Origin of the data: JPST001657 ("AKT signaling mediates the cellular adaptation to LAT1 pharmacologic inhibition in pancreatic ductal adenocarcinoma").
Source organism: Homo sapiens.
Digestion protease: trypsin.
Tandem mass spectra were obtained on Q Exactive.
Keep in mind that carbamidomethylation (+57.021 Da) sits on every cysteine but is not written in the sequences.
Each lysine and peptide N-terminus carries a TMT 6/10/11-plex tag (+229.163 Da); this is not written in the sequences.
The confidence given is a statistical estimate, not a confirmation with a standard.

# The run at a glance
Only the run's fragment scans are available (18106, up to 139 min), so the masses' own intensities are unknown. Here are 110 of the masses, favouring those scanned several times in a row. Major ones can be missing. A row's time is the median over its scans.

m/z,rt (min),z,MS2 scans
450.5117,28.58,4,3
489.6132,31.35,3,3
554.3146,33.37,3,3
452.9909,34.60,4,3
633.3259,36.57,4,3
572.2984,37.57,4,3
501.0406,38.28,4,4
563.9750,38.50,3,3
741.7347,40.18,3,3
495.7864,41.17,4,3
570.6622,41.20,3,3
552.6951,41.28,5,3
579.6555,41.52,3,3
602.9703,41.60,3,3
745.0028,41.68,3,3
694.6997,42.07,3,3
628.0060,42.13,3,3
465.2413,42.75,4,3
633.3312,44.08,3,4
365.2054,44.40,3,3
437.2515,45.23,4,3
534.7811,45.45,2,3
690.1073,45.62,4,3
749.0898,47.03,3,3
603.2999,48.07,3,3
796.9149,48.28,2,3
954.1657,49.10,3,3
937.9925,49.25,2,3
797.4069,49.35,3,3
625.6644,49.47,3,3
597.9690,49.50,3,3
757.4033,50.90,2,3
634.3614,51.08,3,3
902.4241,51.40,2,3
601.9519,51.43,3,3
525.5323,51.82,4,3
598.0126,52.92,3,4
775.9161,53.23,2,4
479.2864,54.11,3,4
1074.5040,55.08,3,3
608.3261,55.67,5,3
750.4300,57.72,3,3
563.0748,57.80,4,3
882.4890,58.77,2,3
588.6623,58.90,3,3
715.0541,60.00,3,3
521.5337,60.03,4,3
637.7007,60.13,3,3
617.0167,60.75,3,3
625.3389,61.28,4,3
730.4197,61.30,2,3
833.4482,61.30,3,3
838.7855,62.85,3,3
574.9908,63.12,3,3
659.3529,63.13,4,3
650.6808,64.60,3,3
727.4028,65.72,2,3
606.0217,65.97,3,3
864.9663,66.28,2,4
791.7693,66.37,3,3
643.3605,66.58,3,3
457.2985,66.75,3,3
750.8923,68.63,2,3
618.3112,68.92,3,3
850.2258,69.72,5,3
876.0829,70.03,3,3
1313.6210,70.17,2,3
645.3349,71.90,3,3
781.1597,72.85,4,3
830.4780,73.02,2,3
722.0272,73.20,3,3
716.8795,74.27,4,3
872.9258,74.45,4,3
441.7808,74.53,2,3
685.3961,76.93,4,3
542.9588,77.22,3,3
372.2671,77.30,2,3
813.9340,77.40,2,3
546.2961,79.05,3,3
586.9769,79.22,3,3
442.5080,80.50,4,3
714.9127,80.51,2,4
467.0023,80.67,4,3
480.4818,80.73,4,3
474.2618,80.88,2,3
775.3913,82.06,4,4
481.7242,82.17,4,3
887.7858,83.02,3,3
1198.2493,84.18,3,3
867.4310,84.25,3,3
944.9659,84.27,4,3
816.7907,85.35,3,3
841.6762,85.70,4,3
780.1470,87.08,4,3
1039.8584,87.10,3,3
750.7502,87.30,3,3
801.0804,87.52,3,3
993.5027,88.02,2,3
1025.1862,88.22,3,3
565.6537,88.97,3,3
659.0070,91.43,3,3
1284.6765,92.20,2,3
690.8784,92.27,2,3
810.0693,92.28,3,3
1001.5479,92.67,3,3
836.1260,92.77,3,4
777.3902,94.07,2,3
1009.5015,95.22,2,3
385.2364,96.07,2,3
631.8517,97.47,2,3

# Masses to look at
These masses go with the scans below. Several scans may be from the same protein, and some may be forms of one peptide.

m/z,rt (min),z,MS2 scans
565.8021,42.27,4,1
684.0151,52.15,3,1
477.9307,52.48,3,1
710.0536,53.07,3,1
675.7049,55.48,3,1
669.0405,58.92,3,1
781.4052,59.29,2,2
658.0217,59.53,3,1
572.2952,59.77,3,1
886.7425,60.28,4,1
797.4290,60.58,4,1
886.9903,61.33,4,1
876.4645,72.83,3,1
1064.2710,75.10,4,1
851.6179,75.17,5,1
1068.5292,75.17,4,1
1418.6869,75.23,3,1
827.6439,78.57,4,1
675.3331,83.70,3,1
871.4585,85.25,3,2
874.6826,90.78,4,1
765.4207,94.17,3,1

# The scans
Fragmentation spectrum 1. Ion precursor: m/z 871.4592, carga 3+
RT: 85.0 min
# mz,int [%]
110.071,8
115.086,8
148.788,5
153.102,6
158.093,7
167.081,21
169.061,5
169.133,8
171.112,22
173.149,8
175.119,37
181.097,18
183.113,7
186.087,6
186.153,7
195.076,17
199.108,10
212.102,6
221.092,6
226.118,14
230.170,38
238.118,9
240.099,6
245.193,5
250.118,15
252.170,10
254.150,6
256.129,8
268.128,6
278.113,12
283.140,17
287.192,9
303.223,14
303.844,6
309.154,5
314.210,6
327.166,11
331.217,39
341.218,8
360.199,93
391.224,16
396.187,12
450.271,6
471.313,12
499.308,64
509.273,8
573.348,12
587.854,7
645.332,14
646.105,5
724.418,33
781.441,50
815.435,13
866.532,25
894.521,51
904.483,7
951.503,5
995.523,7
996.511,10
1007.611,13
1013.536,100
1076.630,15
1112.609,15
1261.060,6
Candidate sequences:
1. TPAPQGLLS[Phospho]PTQVPTGLGLDGQR (prob. 0.95)
2. TPAPQGLLSPT[Phospho]QVPTGLGLDGQR (prob. 0.05)
Localization is not certain.
Matched peaks, taking the likeliest candidate:
y1-NH3 158.093
internal GL 171.112
y1 175.119
internal PT-H2O 181.097
internal QG 186.087
internal PT 199.108
internal PQ 226.118
tag ion 230.170
y4 2+ 238.118
internal PTG 256.129
internal PQG 283.140
a1 303.223
internal PTQ-H2O 309.154
internal PTQ 327.166
b1 331.217
internal GLGL 341.218
y3 360.199
a3 471.313
b3 499.308
y6 645.332
b5 724.418
b6 781.441
y8 815.435
a7 866.532
b7 894.521
y10-H2O 995.523
y10-NH3 996.511
b8 1007.611
y10 1013.536
b9-H3PO4 1076.630
y11 1112.609

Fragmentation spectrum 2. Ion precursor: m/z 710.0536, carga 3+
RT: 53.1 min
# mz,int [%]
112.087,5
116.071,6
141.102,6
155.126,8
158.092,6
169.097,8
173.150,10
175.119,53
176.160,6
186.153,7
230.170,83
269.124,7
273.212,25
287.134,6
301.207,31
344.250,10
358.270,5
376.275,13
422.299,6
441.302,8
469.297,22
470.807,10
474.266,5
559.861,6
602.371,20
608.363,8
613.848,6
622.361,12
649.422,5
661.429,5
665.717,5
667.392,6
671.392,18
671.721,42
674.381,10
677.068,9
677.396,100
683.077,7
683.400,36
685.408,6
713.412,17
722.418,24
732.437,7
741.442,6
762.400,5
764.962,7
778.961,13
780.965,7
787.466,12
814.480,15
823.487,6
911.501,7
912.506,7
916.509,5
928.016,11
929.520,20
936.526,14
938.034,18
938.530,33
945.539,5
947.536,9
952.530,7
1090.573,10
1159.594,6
Candidate sequences:
1. RKQS[Phospho]SSEISLAVER (prob. 0.98)
Matched peaks:
imm(R-NH3) 112.087
y1-NH3 158.092
y1 175.119
tag ion 230.170
y2-NH3 287.134
b4-H3PO4 2+ 470.807
y4 474.266
b7-H3PO4 2+ 622.361
y6 674.381
parent-H3PO4 3+ 677.396
b9-H3PO4 2+ 722.418
b9-H2O 2+ 762.400
b10-H3PO4 2+ 778.961
y7 787.466
b11-H3PO4 2+ 814.480
y8 916.509
y10 1090.573
y11-H3PO4 1159.594

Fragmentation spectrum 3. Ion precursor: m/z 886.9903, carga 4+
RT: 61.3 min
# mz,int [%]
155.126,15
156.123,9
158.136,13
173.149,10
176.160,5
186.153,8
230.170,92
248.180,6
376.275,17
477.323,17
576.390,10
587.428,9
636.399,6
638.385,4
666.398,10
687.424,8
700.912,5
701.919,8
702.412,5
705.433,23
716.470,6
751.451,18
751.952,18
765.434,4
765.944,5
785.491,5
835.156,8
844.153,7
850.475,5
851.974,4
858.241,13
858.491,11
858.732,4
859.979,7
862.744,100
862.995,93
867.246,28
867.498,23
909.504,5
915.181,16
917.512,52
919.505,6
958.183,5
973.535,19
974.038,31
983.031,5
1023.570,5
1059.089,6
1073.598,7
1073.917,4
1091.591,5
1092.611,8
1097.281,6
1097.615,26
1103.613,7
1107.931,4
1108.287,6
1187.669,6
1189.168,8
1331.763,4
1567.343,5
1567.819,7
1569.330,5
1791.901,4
Candidate sequences:
1. KES[Phospho]KEEETSIDVAGKPN[Deamidated]EVTK (prob. 0.90)
Matched peaks:
tag ion 230.170
y1 376.275
y2 477.323
y3 576.390
b1 587.428
b5-H3PO4 2+ 636.399
y8 2+ 666.398
y4-H2O 687.424
y9 2+ 701.919
y4 705.433
b2 716.470
y10 2+ 751.451
y10 2+ isotope 751.952
b3-H3PO4 785.491
y6 917.512
b11-H3PO4 2+ 973.535
b11-H3PO4 2+ isotope 974.038

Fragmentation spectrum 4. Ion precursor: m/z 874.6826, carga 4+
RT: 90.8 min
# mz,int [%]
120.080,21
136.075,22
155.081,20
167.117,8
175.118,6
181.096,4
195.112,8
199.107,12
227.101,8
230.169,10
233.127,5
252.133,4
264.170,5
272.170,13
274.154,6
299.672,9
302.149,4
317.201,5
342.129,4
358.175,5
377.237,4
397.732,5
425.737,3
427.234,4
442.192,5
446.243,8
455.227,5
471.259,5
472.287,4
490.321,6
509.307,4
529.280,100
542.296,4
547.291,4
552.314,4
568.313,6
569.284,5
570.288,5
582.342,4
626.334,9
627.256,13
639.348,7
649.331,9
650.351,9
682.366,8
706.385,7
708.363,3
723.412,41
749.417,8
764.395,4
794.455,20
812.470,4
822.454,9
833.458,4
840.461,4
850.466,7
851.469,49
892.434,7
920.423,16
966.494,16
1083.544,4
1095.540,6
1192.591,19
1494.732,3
Candidate sequences:
1. SET[Phospho]PPVPPPPPYLASYPGFPEN[Deamidated]GAPGPPISR (prob. 0.90)
Matched peaks:
imm(F) 120.080
imm(Y) 136.075
internal PG 155.081
internal PP-CO 167.117
y1 175.118
internal PP 195.112
internal PE-CO 199.107
internal PE 227.101
tag ion 230.169
internal PGP 252.133
internal PGF 302.149
b1 317.201
internal PEN[Deamidated] 342.129
internal PPY 358.175
y8 2+ 397.732
b2 446.243
internal PPPY 455.227
internal PPYL 471.259
y4 472.287
b3-H3PO4 529.280
internal PPYLA 542.296
y5-NH3 552.314
internal PPPYL 568.313
b4-H3PO4 626.334
b3 627.256
internal PPPYLA 639.348
internal PPPPPY 649.331
y7-NH3 706.385
y7 723.412
y8 794.455
b6-H3PO4 822.454
y9-H2O 833.458
y9 851.469
a6 892.434
b6 920.423
y10 966.494
y11 1095.540
y12 1192.591

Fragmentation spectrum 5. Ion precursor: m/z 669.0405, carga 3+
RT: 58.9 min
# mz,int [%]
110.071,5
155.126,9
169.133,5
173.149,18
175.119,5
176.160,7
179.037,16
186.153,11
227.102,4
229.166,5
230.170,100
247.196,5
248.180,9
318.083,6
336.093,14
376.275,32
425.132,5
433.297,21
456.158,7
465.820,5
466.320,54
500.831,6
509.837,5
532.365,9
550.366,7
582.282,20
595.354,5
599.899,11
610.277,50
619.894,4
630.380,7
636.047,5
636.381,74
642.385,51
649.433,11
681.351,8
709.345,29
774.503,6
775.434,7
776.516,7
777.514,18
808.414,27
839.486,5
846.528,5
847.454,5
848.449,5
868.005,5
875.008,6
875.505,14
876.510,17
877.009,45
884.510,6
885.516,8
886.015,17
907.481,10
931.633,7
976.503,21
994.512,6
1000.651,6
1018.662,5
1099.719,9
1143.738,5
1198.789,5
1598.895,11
Candidate sequences:
1. QSVVKVVS[Phospho]S[Phospho]PK (prob. 0.90)
Matched peaks:
tag ion 230.170
y1 376.275
b5 2+ 500.831
b6 2+ 550.366
b7 2+ 599.899
parent-H3PO4 3+ 636.381
y4-H3PO4 709.345
y5-H3PO4 808.414
y6-H3PO4 907.481
b5 1000.651
b6 1099.719
b7 1198.789

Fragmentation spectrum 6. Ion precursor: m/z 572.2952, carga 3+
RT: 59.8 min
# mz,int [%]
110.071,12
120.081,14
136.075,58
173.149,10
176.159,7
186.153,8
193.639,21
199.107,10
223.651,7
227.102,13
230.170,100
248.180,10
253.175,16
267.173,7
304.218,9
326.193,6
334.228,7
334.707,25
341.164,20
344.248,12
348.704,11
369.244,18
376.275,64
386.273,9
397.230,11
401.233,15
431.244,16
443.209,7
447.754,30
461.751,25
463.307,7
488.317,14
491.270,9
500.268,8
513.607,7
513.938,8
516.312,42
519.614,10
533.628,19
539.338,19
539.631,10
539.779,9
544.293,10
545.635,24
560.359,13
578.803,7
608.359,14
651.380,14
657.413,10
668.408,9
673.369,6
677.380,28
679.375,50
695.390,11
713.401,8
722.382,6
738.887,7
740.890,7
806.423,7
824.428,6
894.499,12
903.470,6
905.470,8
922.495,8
Candidate sequences:
1. RFYPESS[Phospho]YK (prob. 0.80)
2. RFYPES[Phospho]SYK (prob. 0.10)
Localization is not certain.
Matched peaks, taking the likeliest candidate:
imm(F) 120.081
imm(Y) 136.075
b1 2+ 193.639
internal PE-CO 199.107
internal PE 227.102
tag ion 230.170
b2 2+ 267.173
b3 2+ 348.704
y1 376.275
b1 386.273
b4 2+ 397.230
b5 2+ 461.751
b2-NH3 516.312
y2 539.338
parent-H3PO4 3+ 539.631
b7-H3PO4 2+ 539.779
y3-H3PO4 608.359
a3 668.408
b3-NH3 679.375
y4-H3PO4 695.390
y5-H3PO4 824.428
a5 894.499
b5-NH3 905.470
b5 922.495

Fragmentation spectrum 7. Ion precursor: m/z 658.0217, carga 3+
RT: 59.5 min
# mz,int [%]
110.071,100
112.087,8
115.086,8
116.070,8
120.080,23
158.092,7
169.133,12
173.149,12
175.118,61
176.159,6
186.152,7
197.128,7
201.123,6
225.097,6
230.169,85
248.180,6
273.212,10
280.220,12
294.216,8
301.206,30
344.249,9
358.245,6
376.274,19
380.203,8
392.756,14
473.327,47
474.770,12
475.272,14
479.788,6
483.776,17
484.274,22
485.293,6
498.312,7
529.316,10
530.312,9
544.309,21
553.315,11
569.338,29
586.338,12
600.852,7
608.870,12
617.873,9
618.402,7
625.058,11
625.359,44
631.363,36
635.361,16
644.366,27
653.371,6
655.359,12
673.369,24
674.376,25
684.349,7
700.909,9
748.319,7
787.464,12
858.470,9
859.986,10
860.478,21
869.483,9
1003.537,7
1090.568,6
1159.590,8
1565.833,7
Against scan 2, this peptide measures about 156.10 Da lighter. Recurring here: scan 2's y1, y6, y7 and y10.
Candidate sequences:
1. KQS[Phospho]SSEISLAVER (prob. 0.99)
Matched peaks:
imm(R-NH3) 112.087
y1-NH3 158.092
y1 175.118
tag ion 230.169
b1 2+ 294.216
b2 2+ 358.245
b3-H3PO4 2+ 392.756
b5-H3PO4 2+ 479.788
b6-H3PO4 2+ 544.309
y5-H2O 569.338
b7-H3PO4 2+ 600.852
parent-H3PO4 3+ 625.359
b8-H3PO4 2+ 644.366
y6 674.376
b8-H2O 2+ 684.349
b9-H3PO4 2+ 700.909
y7 787.464
y9 1003.537
y10 1090.568
y11-H3PO4 1159.590

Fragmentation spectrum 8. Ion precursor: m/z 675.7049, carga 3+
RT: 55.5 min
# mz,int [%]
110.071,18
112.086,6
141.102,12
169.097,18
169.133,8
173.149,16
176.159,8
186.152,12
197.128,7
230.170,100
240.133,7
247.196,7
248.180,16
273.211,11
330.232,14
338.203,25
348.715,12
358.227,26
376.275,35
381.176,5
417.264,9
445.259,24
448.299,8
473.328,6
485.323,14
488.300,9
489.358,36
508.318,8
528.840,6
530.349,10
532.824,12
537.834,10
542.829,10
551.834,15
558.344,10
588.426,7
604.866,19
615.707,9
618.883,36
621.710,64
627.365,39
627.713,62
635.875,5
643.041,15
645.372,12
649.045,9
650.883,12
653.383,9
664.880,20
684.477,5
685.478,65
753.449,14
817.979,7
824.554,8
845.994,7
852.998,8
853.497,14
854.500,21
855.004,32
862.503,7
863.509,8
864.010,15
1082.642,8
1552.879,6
Candidate sequences:
1. QSLS[Phospho]PM[Oxidation]SQRPVLK (prob. 0.99)
Matched peaks:
imm(R-NH3) 112.086
tag ion 230.170
a1 330.232
b1 358.227
y1 376.275
a2 417.264
b2 445.259
y6 2+ 485.323
y2 489.358
y7 2+ 528.840
a3 530.349
b3 558.344
y3 588.426
y9-CH4SO 2+ 618.883
b4-H3PO4 627.365
parent-H3PO4 3+ 643.041
y9 2+ 650.883
y4 685.478
y5-NH3 824.554

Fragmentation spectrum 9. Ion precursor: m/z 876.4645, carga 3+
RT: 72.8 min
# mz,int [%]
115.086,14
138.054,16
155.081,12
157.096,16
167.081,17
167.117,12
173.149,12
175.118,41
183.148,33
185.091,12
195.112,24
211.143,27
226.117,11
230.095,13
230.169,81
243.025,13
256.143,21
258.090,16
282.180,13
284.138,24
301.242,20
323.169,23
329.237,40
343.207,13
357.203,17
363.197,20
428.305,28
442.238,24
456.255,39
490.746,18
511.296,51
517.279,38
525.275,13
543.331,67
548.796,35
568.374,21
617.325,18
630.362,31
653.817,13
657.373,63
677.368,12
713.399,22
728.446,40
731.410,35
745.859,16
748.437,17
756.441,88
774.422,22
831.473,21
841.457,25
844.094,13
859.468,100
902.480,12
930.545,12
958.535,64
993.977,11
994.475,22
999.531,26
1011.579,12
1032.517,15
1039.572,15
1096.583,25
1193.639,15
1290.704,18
Candidate sequences:
1. EGTLTQVPLAPPPPGAPPS[Phospho]PAPAR (prob. 0.99)
Matched peaks:
y1 175.118
internal PGA 226.117
tag ion 230.169
internal PLA 282.180
internal PPGA 323.169
y3 343.207
y5 511.296
b3 517.279
y12-H3PO4 2+ 548.796
b4 630.362
y7-H3PO4 677.368
b5-H2O 713.399
b5 731.410
y8-H3PO4 774.422
a6 831.473
b6-H2O 841.457
b6 859.468
y10-H3PO4 902.480
a7 930.545
b7 958.535
y11-H3PO4 999.531
y12-H3PO4 1096.583
y13-H3PO4 1193.639

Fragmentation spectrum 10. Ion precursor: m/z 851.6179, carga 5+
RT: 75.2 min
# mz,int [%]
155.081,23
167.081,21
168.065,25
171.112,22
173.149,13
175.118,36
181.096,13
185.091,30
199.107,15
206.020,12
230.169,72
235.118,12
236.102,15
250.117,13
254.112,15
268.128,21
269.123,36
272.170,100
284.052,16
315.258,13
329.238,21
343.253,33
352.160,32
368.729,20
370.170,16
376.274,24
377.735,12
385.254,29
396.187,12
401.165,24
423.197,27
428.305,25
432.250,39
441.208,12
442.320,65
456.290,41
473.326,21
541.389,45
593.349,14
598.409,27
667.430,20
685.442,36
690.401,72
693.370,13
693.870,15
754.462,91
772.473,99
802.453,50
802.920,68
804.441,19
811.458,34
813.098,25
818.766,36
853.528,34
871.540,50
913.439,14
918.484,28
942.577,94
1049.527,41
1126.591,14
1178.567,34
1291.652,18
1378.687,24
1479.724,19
Candidate sequences:
1. IVVGSSVAPGNTAPS[Phospho]PSSPTSPTSDATTSLEMNNPHAIPR (prob. 0.25)
2. IVVGSSVAPGNTAPSPSS[Phospho]PTSPTSDATTSLEMNNPHAIPR (prob. 0.20)
3. IVVGSSVAPGNTAPSPSSPTS[Phospho]PTSDATTSLEMNNPHAIPR (prob. 0.20)
4. IVVGSSVAPGNT[Phospho]APSPSSPTSPTSDATTSLEMNNPHAIPR (prob. 0.10)
Localization is not certain.
Matched peaks, taking the likeliest candidate:
internal PG 155.081
internal PS-H2O 167.081
internal VA 171.112
y1 175.118
internal PT-H2O 181.096
internal PS 185.091
internal PT 199.107
tag ion 230.169
internal PH 235.118
internal PGN 269.123
y2 272.170
a1 315.258
b1 343.253
internal PGNT 370.170
y3 385.254
internal PTSD 401.165
internal PGNTA 441.208
b2 442.320
y4 456.290
b3 541.389
y5 593.349
b4 598.409
b5-H2O 667.430
b5 685.442
y6 690.401
b6-H2O 754.462
b6 772.473
y7 804.441
b7-H2O 853.528
b7 871.540
y8 918.484
b8 942.577
y9 1049.527
y10 1178.567
y11 1291.652
y12 1378.687
y13 1479.724

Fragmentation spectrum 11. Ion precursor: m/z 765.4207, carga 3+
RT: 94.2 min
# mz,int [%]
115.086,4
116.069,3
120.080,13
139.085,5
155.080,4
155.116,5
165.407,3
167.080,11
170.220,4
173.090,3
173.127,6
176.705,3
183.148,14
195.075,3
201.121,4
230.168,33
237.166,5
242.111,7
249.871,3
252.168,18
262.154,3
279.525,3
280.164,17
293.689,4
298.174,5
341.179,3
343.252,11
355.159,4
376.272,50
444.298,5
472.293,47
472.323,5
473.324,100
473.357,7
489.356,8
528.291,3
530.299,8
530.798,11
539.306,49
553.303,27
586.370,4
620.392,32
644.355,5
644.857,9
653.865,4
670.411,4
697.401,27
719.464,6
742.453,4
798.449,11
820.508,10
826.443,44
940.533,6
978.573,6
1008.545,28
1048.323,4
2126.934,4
Candidate sequences:
1. LEPQELS[Phospho]PLSATVFPK (prob. 0.99)
Matched peaks:
imm(F) 120.080
internal AT-H2O 155.080
internal AT 173.090
internal LS-CO 173.127
internal LS 201.121
tag ion 230.168
y2 2+ 237.166
internal PLS-H2O 280.164
internal PLS 298.174
b1 343.252
internal EPQ 355.159
y1 376.272
a2 444.298
b2 472.293
y2 473.324
y3 620.392
b4 697.401
y4 719.464
a5 798.449
y5 820.508
b5 826.443
y7 978.573
b7-H3PO4 1008.545

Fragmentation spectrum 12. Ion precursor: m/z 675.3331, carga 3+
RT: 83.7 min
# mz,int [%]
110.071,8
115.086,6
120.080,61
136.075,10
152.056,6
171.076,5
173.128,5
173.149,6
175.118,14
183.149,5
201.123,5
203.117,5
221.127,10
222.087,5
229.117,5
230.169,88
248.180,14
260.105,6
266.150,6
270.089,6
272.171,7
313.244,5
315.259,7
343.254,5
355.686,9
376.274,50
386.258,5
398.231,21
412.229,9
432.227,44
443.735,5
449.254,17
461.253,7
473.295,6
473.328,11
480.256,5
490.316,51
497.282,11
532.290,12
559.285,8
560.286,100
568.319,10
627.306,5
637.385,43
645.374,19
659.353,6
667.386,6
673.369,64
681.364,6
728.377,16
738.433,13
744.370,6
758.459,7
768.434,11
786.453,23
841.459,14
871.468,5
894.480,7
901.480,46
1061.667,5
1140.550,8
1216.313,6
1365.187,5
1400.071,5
Candidate sequences:
1. SDQLLDMS[Phospho]STFNK (prob. 0.55)
2. SDQLLDMSS[Phospho]TFNK (prob. 0.40)
Localization is not certain.
Matched peaks, taking the likeliest candidate:
imm(F) 120.080
internal LD-CO 201.123
internal LD 229.117
tag ion 230.169
y1 376.274
b2 432.227
y2-NH3 473.295
y2 490.316
a3 532.290
b3 560.286
y3 637.385
a4 645.374
b4 673.369
y4 738.433
a5 758.459
b5 786.453
y6-H3PO4 894.480
b6 901.480
y8-H3PO4 1140.550

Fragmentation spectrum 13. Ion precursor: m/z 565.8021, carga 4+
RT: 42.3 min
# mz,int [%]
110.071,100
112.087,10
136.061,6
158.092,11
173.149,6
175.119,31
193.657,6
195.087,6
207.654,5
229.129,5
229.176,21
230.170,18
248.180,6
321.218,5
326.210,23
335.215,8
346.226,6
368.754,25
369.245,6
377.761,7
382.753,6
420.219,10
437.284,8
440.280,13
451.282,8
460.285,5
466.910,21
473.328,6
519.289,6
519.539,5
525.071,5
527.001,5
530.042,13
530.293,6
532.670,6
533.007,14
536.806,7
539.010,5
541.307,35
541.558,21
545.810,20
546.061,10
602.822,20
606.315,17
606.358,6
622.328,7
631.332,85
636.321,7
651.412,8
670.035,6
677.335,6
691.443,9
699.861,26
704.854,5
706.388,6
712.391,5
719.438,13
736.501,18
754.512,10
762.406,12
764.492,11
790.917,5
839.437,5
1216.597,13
Candidate sequences: unassigned

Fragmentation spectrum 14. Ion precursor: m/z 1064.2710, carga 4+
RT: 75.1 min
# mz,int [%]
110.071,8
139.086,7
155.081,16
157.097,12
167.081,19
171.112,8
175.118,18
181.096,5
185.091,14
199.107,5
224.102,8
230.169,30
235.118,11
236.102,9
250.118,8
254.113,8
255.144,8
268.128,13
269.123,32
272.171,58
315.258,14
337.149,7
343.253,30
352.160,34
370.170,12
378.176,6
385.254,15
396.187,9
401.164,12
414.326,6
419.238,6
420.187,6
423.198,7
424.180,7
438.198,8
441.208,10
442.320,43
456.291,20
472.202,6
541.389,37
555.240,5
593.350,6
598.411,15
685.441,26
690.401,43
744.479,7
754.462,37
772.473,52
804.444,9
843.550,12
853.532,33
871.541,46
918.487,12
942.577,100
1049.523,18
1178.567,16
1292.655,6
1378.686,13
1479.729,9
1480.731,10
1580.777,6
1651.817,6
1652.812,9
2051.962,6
Candidate sequences:
1. IVVGSSVAPGNTAPS[Phospho]PSSPTSPTSDATTSLEMNNPHAIPR (prob. 0.30)
2. IVVGSSVAPGNTAPSPSS[Phospho]PTSPTSDATTSLEMNNPHAIPR (prob. 0.25)
3. IVVGSSVAPGNTAPSPSSPTS[Phospho]PTSDATTSLEMNNPHAIPR (prob. 0.25)
4. IVVGSSVAPGNT[Phospho]APSPSSPTSPTSDATTSLEMNNPHAIPR (prob. 0.05)
Localization is not certain.
Matched peaks, taking the likeliest candidate:
imm(H) 110.071
internal PG 155.081
internal VG 157.097
internal PS-H2O 167.081
internal VA 171.112
y1 175.118
internal PT-H2O 181.096
internal PS 185.091
internal PT 199.107
tag ion 230.169
internal PH 235.118
y2-NH3 255.144
internal PGN 269.123
y2 272.171
a1 315.258
b1 343.253
internal PGNT 370.170
y3 385.254
internal PTSD 401.164
a2 414.326
internal PHAI 419.238
internal PGNTA 441.208
b2 442.320
y4 456.291
internal PTSDA 472.202
b3 541.389
y5 593.350
b4 598.411
b5 685.441
y6 690.401
a6 744.479
b6-H2O 754.462
b6 772.473
y7 804.444
a7 843.550
b7-H2O 853.532
b7 871.541
y8 918.487
b8 942.577
y9 1049.523
y10 1178.567
y12 1378.686
y13 1479.729
y13 isotope 1480.731
y14 1580.777
y15 1651.817
y15 isotope 1652.812
y19 2051.962

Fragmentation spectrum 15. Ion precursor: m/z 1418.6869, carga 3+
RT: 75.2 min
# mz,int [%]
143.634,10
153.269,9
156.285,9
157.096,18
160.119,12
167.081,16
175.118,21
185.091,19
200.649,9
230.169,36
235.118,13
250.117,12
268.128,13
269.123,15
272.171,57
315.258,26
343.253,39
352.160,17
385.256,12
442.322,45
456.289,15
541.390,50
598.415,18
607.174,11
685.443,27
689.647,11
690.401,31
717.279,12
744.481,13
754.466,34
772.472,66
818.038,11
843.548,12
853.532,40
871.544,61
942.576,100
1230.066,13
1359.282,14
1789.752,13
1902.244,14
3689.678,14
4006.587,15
Candidate sequences:
1. IVVGSSVAPGNTAPS[Phospho]PSSPTSPTSDATTSLEMNNPHAIPR (prob. 0.15)
2. IVVGSSVAPGNTAPSPSSPTS[Phospho]PTSDATTSLEMNNPHAIPR (prob. 0.15)
3. IVVGSSVAPGNTAPSPSS[Phospho]PTSPTSDATTSLEMNNPHAIPR (prob. 0.15)
4. IVVGSSVAPGNTAPSPSSPTSPTSDATTS[Phospho]LEMNNPHAIPR (prob. 0.10)
Localization is not certain.
Matched peaks, taking the likeliest candidate:
internal VG 157.096
internal PS-H2O 167.081
y1 175.118
internal PS 185.091
tag ion 230.169
internal PH 235.118
internal PGN 269.123
y2 272.171
a1 315.258
b1 343.253
y3 385.256
b2 442.322
y4 456.289
b3 541.390
b4 598.415
b5 685.443
y6 690.401
a6 744.481
b6-H2O 754.466
b6 772.472
a7 843.548
b7-H2O 853.532
b7 871.544
b8 942.576

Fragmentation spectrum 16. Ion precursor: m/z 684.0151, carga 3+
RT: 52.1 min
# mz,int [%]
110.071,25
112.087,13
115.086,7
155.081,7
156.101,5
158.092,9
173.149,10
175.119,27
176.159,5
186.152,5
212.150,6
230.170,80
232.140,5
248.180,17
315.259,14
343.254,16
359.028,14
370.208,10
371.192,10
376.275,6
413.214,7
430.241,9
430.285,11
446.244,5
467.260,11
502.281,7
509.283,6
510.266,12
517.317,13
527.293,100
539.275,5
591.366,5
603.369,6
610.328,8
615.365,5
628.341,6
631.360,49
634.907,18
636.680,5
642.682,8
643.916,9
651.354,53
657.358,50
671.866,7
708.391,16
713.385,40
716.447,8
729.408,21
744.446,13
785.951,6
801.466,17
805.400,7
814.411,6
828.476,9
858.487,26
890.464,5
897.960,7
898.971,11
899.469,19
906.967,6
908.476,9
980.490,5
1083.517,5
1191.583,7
Candidate sequences:
1. LSSNLGGPGSSRT[Phospho]PPTGR (prob. 0.90)
Matched peaks:
imm(R-NH3) 112.087
internal GP 155.081
y1-NH3 158.092
y1 175.119
tag ion 230.170
y2 232.140
a1 315.259
b1 343.254
y4-NH3 413.214
y4 430.241
b2 430.285
y5-H2O 509.283
y5-NH3 510.266
b3 517.317
y5 527.293
a4 603.369
y6-H3PO4 610.328
b4 631.360
parent-H3PO4 3+ 651.354
b12 2+ 671.866
b13-H3PO4 2+ 713.385
a5 716.447
b5 744.446
b6 801.466
y17-H3PO4 2+ 805.400
b7 858.487

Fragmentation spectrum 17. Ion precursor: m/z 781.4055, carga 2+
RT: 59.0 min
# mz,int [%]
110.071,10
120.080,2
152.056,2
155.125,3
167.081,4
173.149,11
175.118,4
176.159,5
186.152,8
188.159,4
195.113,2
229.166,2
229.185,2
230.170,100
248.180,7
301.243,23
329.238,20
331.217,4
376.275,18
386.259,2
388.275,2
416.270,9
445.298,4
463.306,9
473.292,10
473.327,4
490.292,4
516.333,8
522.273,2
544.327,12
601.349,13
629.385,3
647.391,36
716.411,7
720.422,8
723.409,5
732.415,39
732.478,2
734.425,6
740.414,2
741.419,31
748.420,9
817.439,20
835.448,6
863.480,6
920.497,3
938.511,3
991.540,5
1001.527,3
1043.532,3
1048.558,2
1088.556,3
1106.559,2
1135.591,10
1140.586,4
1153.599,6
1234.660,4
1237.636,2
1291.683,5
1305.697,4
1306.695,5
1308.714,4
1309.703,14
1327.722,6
Candidate sequences:
1. VSGAGFS[Phospho]PSSK (prob. 0.98)
Matched peaks:
imm(F) 120.080
tag ion 230.170
a1 301.243
b1 329.238
y1 376.275
a2 388.275
b2 416.270
a3 445.298
y2 463.306
b3 473.292
a4 516.333
b4 544.327
b5 601.349
y4-H2O 629.385
y4 647.391
y5-H3PO4 716.411
a6 720.422
parent-H3PO4 2+ 732.415
b6 748.420
b7-H3PO4 817.439
y6-H3PO4 863.480
y7-H3PO4 920.497
y8-H3PO4 991.540
b9-H3PO4 1001.527
y9-H3PO4 1048.558
b10-H3PO4 1088.556
y10-H3PO4 1135.591

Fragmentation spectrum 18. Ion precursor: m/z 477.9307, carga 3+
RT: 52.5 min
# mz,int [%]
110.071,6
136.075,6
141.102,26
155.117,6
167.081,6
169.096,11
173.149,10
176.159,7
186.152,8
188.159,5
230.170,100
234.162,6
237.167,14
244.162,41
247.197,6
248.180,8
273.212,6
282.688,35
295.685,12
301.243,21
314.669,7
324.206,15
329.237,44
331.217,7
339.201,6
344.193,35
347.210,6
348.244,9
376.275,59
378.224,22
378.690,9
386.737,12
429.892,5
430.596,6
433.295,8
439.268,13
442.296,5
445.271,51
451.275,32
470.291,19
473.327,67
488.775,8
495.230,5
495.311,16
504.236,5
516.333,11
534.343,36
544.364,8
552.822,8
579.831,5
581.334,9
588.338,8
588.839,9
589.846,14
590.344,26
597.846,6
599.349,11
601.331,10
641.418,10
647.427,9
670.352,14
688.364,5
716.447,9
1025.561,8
Candidate sequences:
1. TRMS[Phospho]LGTK (prob. 0.99)
Matched peaks:
tag ion 230.170
b2 2+ 244.162
b1 331.217
b4-H3PO4 2+ 344.193
y1 376.275
parent-H3PO4 3+ 445.271
b2-NH3 470.291
y3-H2O 516.333
y3 534.343
b3-NH3 601.331
y4 647.427
y5-H3PO4 716.447

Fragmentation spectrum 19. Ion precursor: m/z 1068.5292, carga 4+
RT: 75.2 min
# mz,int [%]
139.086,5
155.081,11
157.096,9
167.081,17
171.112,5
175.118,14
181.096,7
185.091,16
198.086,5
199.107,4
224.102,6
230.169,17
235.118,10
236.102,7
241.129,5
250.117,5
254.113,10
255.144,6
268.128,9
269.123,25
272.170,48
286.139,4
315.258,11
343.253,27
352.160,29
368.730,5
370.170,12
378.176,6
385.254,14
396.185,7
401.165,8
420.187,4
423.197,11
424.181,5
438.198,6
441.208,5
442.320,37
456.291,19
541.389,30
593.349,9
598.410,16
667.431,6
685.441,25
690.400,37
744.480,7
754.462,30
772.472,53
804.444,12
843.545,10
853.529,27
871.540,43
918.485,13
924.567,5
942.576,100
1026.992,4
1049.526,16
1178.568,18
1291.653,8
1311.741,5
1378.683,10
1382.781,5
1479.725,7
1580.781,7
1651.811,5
Candidate sequences:
1. IVVGSSVAPGNTAP[Oxidation]S[Phospho]PSSPTSPTSDATTSLEMNNPHAIPR at M+1 (prob. 0.25)
2. IVVGSSVAPGNTAPS[Phospho]PSSP[Oxidation]TSPTSDATTSLEMNNPHAIPR at M+1 (prob. 0.25)
3. IVVGSSVAPGNTAPS[Phospho]P[Oxidation]SSPTSPTSDATTSLEMNNPHAIPR at M+1 (prob. 0.25)
4. IVVGSSVAPGNTAPS[Phospho]PSSPTSP[Oxidation]TSDATTSLEMNNPHAIPR at M+1 (prob. 0.25)
Localization is not certain.
Matched peaks, taking the likeliest candidate:
internal PG 155.081
internal VG 157.096
internal VA 171.112
y1 175.118
internal PT-H2O 181.096
internal AP[Oxidation] 185.091
internal PT 199.107
tag ion 230.169
internal PH 235.118
y2-NH3 255.144
internal TAP[Oxidation]-H2O 268.128
internal PGN 269.123
y2 272.170
internal TAP[Oxidation] 286.139
a1 315.258
b1 343.253
internal PGNT 370.170
y3 385.254
internal PTSD 401.165
internal PGNTA 441.208
b2 442.320
y4 456.291
b3 541.389
y5 593.349
b4 598.410
b5-H2O 667.431
b5 685.441
y6 690.400
a6 744.480
b6-H2O 754.462
b6 772.472
y7 804.444
a7 843.545
b7-H2O 853.529
b7 871.540
y8 918.485
b8-H2O 924.567
b8 942.576
y9 1049.526
y10 1178.568
y11 1291.653
b12 1311.741
y12 1378.683
b13 1382.781
y13 1479.725
y14 1580.781
y15 1651.811

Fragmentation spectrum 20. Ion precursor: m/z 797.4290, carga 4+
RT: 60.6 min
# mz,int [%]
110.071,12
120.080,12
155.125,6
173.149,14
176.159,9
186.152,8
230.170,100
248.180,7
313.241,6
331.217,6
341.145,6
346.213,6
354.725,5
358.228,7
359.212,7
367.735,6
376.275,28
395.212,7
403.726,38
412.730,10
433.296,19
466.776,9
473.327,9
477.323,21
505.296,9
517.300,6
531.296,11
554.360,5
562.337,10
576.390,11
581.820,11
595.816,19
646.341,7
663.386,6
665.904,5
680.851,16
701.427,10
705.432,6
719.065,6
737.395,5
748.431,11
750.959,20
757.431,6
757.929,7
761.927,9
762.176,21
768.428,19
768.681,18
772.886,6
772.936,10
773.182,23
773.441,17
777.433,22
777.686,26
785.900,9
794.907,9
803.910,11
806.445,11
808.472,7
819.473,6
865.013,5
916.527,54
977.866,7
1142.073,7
Against scan 3, this peptide measures about 358.25 Da lighter. The peaks in common include that scan's y1, y2, y3 and y4.
Candidate sequences:
1. ESKEEETS[Phospho]IDVAGKPNEVTK (prob. 0.90)
2. ESKEEET[Phospho]SIDVAGKPNEVTK (prob. 0.05)
Localization is not certain.
Matched peaks, taking the likeliest candidate:
tag ion 230.170
a1 331.217
internal PNE 341.145
b1 359.212
y1 376.275
b4 2+ 466.776
y2 477.323
b5 2+ 531.296
y3 576.390
b6 2+ 595.816
b7 2+ 646.341
y8 2+ 665.904
b8-H3PO4 2+ 680.851
y9 2+ 701.427
y4 705.432
b9-H3PO4 2+ 737.395
y10 2+ 750.959
parent-H3PO4 4+ 772.936
parent-H3PO4 4+ isotope 773.182
b10-H3PO4 2+ 794.907
y11 2+ 808.472
y5 819.473
y12 2+ 865.013
y6 916.527

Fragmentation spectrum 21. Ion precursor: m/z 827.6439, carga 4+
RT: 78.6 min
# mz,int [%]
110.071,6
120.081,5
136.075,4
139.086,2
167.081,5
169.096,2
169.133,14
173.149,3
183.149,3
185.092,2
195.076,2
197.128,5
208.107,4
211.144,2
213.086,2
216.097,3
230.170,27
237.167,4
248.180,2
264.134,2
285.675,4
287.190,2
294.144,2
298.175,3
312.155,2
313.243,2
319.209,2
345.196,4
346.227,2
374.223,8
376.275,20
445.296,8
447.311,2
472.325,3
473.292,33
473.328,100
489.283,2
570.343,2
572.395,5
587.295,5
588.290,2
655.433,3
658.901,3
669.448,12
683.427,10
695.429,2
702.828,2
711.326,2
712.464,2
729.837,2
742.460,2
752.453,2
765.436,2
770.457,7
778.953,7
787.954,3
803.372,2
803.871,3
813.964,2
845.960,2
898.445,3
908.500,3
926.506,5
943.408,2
Candidate sequences: unidentified

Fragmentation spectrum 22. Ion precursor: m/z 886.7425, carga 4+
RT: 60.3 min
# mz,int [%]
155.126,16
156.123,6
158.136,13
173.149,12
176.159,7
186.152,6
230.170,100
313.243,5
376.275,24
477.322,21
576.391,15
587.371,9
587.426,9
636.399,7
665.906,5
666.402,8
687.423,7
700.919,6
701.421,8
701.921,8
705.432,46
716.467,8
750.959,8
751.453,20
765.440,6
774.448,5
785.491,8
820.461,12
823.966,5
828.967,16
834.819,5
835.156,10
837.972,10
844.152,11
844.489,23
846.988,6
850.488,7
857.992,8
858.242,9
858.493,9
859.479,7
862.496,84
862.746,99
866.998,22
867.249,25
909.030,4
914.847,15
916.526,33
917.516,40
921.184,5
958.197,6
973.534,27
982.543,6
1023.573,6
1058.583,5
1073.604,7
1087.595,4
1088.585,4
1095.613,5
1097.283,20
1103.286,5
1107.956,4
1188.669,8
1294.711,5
Relative to scan 3, this peptide measures about 0.99 Da lighter. The peaks in common include scan 3's b1, b2, y1, y2, y3 and y4. Moved by the same mass, divided by the ion's charge: scan 3's y6 to 916.526, y8 2+ to 665.906, y9 2+ to 701.421, y10 2+ to 750.959.
Candidate sequences:
1. KES[Phospho]KEEETSIDVAGKPNEVTK (prob. 0.99)
Matched peaks:
tag ion 230.170
y1 376.275
y2 477.322
y3 576.391
b1 587.426
b5-H3PO4 2+ 636.399
y8 2+ 665.906
y8 2+ isotope 666.402
y4-H2O 687.423
b6-H3PO4 2+ 700.919
y9 2+ 701.421
y9 2+ isotope 701.921
y4 705.432
b2 716.467
y10 2+ 750.959
b7-H3PO4 2+ 765.440
b3-H3PO4 785.491
b9-H3PO4 2+ 859.479
y6 916.526
b11-H3PO4 2+ 973.534
y15 2+ 1023.573
b13-H3PO4 2+ 1058.583

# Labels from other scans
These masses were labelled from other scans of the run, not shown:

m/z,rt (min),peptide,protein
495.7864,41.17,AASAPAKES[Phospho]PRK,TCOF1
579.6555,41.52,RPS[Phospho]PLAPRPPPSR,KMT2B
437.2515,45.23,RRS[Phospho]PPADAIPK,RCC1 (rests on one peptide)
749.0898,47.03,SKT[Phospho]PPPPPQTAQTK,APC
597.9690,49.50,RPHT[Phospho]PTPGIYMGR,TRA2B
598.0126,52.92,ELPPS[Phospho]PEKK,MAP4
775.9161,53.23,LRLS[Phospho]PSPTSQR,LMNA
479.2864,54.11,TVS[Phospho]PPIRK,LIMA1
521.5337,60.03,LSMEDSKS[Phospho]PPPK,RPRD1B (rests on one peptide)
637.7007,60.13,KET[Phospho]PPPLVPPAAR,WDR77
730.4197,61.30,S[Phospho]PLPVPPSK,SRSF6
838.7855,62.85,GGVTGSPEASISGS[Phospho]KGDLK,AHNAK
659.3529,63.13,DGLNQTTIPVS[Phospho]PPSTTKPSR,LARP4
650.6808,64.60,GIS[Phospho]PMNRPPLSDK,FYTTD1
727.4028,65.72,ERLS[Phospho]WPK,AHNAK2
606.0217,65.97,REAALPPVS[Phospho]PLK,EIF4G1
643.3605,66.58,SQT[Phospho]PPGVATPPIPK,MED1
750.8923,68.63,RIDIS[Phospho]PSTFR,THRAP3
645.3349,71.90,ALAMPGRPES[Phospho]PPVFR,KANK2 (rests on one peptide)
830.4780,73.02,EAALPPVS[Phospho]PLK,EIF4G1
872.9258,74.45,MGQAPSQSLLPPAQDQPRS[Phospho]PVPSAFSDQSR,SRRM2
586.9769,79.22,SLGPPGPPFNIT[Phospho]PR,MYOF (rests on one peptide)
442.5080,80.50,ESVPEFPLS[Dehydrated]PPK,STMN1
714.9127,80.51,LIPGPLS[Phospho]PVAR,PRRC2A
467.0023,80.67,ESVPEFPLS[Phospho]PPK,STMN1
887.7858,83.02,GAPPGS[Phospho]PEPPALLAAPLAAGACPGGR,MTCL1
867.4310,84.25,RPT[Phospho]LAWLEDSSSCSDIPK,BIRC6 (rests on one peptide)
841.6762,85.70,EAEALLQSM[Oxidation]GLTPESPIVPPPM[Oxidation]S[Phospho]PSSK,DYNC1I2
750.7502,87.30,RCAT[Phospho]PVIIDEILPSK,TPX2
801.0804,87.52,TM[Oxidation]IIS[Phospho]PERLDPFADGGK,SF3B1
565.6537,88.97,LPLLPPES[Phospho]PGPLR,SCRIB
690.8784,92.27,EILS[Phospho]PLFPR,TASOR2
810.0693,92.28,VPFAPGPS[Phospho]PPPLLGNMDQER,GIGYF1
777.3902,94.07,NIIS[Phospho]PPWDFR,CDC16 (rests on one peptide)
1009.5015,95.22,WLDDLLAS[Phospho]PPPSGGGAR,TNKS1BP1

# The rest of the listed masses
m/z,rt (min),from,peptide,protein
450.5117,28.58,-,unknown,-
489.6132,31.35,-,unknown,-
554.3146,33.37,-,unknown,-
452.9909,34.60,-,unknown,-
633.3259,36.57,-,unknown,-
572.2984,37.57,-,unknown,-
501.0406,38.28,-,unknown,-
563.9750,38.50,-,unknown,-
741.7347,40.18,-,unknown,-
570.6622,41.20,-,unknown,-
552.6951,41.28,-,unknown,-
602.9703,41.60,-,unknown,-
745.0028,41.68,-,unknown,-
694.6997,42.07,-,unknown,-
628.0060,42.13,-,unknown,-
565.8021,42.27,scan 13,unknown,-
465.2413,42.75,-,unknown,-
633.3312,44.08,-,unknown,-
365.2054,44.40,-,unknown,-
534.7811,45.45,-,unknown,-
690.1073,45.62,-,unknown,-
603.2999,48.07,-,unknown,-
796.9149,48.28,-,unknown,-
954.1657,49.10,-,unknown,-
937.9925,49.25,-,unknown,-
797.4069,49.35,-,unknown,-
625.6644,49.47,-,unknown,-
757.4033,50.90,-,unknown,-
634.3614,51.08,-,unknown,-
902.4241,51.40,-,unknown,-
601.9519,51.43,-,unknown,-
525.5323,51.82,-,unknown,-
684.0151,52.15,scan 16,LSSNLGGPGSSRT[Phospho]PPTGR,PRRC2A
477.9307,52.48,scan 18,TRMS[Phospho]LGTK,TNKS1BP1
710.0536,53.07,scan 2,RKQS[Phospho]SSEISLAVER,PRRC2A
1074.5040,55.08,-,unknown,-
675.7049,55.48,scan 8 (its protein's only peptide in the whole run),QSLS[Phospho]PM[Oxidation]SQRPVLK,DIAPH3 (rests on one peptide)
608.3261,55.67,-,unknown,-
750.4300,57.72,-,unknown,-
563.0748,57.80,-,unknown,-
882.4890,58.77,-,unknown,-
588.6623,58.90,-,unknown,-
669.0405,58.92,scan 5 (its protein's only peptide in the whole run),QSVVKVVS[Phospho]S[Phospho]PK,ZC3H11C (or a close relative) (rests on one peptide)
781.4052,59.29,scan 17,VSGAGFS[Phospho]PSSK,TNKS1BP1
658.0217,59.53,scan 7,KQS[Phospho]SSEISLAVER,PRRC2A
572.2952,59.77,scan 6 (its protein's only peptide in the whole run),RFYPESS[Phospho]YK (site uncertain),OCLN (rests on one peptide)
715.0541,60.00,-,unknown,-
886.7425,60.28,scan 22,KES[Phospho]KEEETSIDVAGKPNEVTK,SLC16A1
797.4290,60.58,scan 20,ESKEEETS[Phospho]IDVAGKPNEVTK (site uncertain),SLC16A1
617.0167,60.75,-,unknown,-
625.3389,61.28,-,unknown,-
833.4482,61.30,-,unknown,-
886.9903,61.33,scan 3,KES[Phospho]KEEETSIDVAGKPN[Deamidated]EVTK,SLC16A1
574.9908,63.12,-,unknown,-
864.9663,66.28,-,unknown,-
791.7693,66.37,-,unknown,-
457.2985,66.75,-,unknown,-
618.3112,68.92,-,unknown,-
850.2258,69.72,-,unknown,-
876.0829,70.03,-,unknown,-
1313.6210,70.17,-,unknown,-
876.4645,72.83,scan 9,EGTLTQVPLAPPPPGAPPS[Phospho]PAPAR,PRRC2A
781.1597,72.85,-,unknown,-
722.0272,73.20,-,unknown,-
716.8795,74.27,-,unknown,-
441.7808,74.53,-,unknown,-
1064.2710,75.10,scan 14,IVVGSSVAPGNTAPS[Phospho]PSSPTSPTSDATTSLEMNNPHAIPR (site uncertain),NUMB
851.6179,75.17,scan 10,IVVGSSVAPGNTAPS[Phospho]PSSPTSPTSDATTSLEMNNPHAIPR (only a guess),"NUMB, if the peptide is right"
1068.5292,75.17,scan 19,IVVGSSVAPGNTAP[Oxidation]S[Phospho]PSSPTSPTSDATTSLEMNNPHAIPR at M+1 (site uncertain),NUMB
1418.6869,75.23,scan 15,IVVGSSVAPGNTAPS[Phospho]PSSPTSPTSDATTSLEMNNPHAIPR (only a guess),"NUMB, if the peptide is right"
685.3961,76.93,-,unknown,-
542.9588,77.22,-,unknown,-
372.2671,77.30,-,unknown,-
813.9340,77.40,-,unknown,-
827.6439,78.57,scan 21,unknown,-
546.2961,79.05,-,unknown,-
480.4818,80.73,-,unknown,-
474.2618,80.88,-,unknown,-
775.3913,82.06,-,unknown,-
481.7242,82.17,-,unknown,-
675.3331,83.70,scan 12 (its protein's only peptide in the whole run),SDQLLDMS[Phospho]STFNK (site uncertain),VAMP5 (rests on one peptide)
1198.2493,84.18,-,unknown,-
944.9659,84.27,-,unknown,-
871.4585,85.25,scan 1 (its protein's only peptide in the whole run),TPAPQGLLS[Phospho]PTQVPTGLGLDGQR (site uncertain),CABLES2 (rests on one peptide)
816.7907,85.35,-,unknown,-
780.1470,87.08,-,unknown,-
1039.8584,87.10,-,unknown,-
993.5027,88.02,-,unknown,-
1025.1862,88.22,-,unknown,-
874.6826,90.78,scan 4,SET[Phospho]PPVPPPPPYLASYPGFPEN[Deamidated]GAPGPPISR,PRRC2A
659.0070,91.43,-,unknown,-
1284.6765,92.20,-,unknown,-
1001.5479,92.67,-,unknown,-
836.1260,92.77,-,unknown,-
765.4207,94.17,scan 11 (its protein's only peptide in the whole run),LEPQELS[Phospho]PLSATVFPK,GON4L (or a close relative) (rests on one peptide)
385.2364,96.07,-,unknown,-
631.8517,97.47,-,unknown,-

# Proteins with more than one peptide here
- Scans 2, 4, 7, 9 and 16: 5 peptides of Protein PRRC2A (PRRC2A, P48634). These scans cover residues 453-466, 823-853, 1129-1152 and 2064-2081 of its 2157 residues.
- Scans 3, 20 and 22: 2 peptides of Monocarboxylate transporter 1 (SLC16A1, P53985). These scans cover residues 459-479 of its 500 residues.
- Scans 17 and 18: 2 peptides of 182 kDa tankyrase-1-binding protein (TNKS1BP1, Q9C0C2). These scans cover residues 1132-1142 and 1634-1641 of its 1729 residues.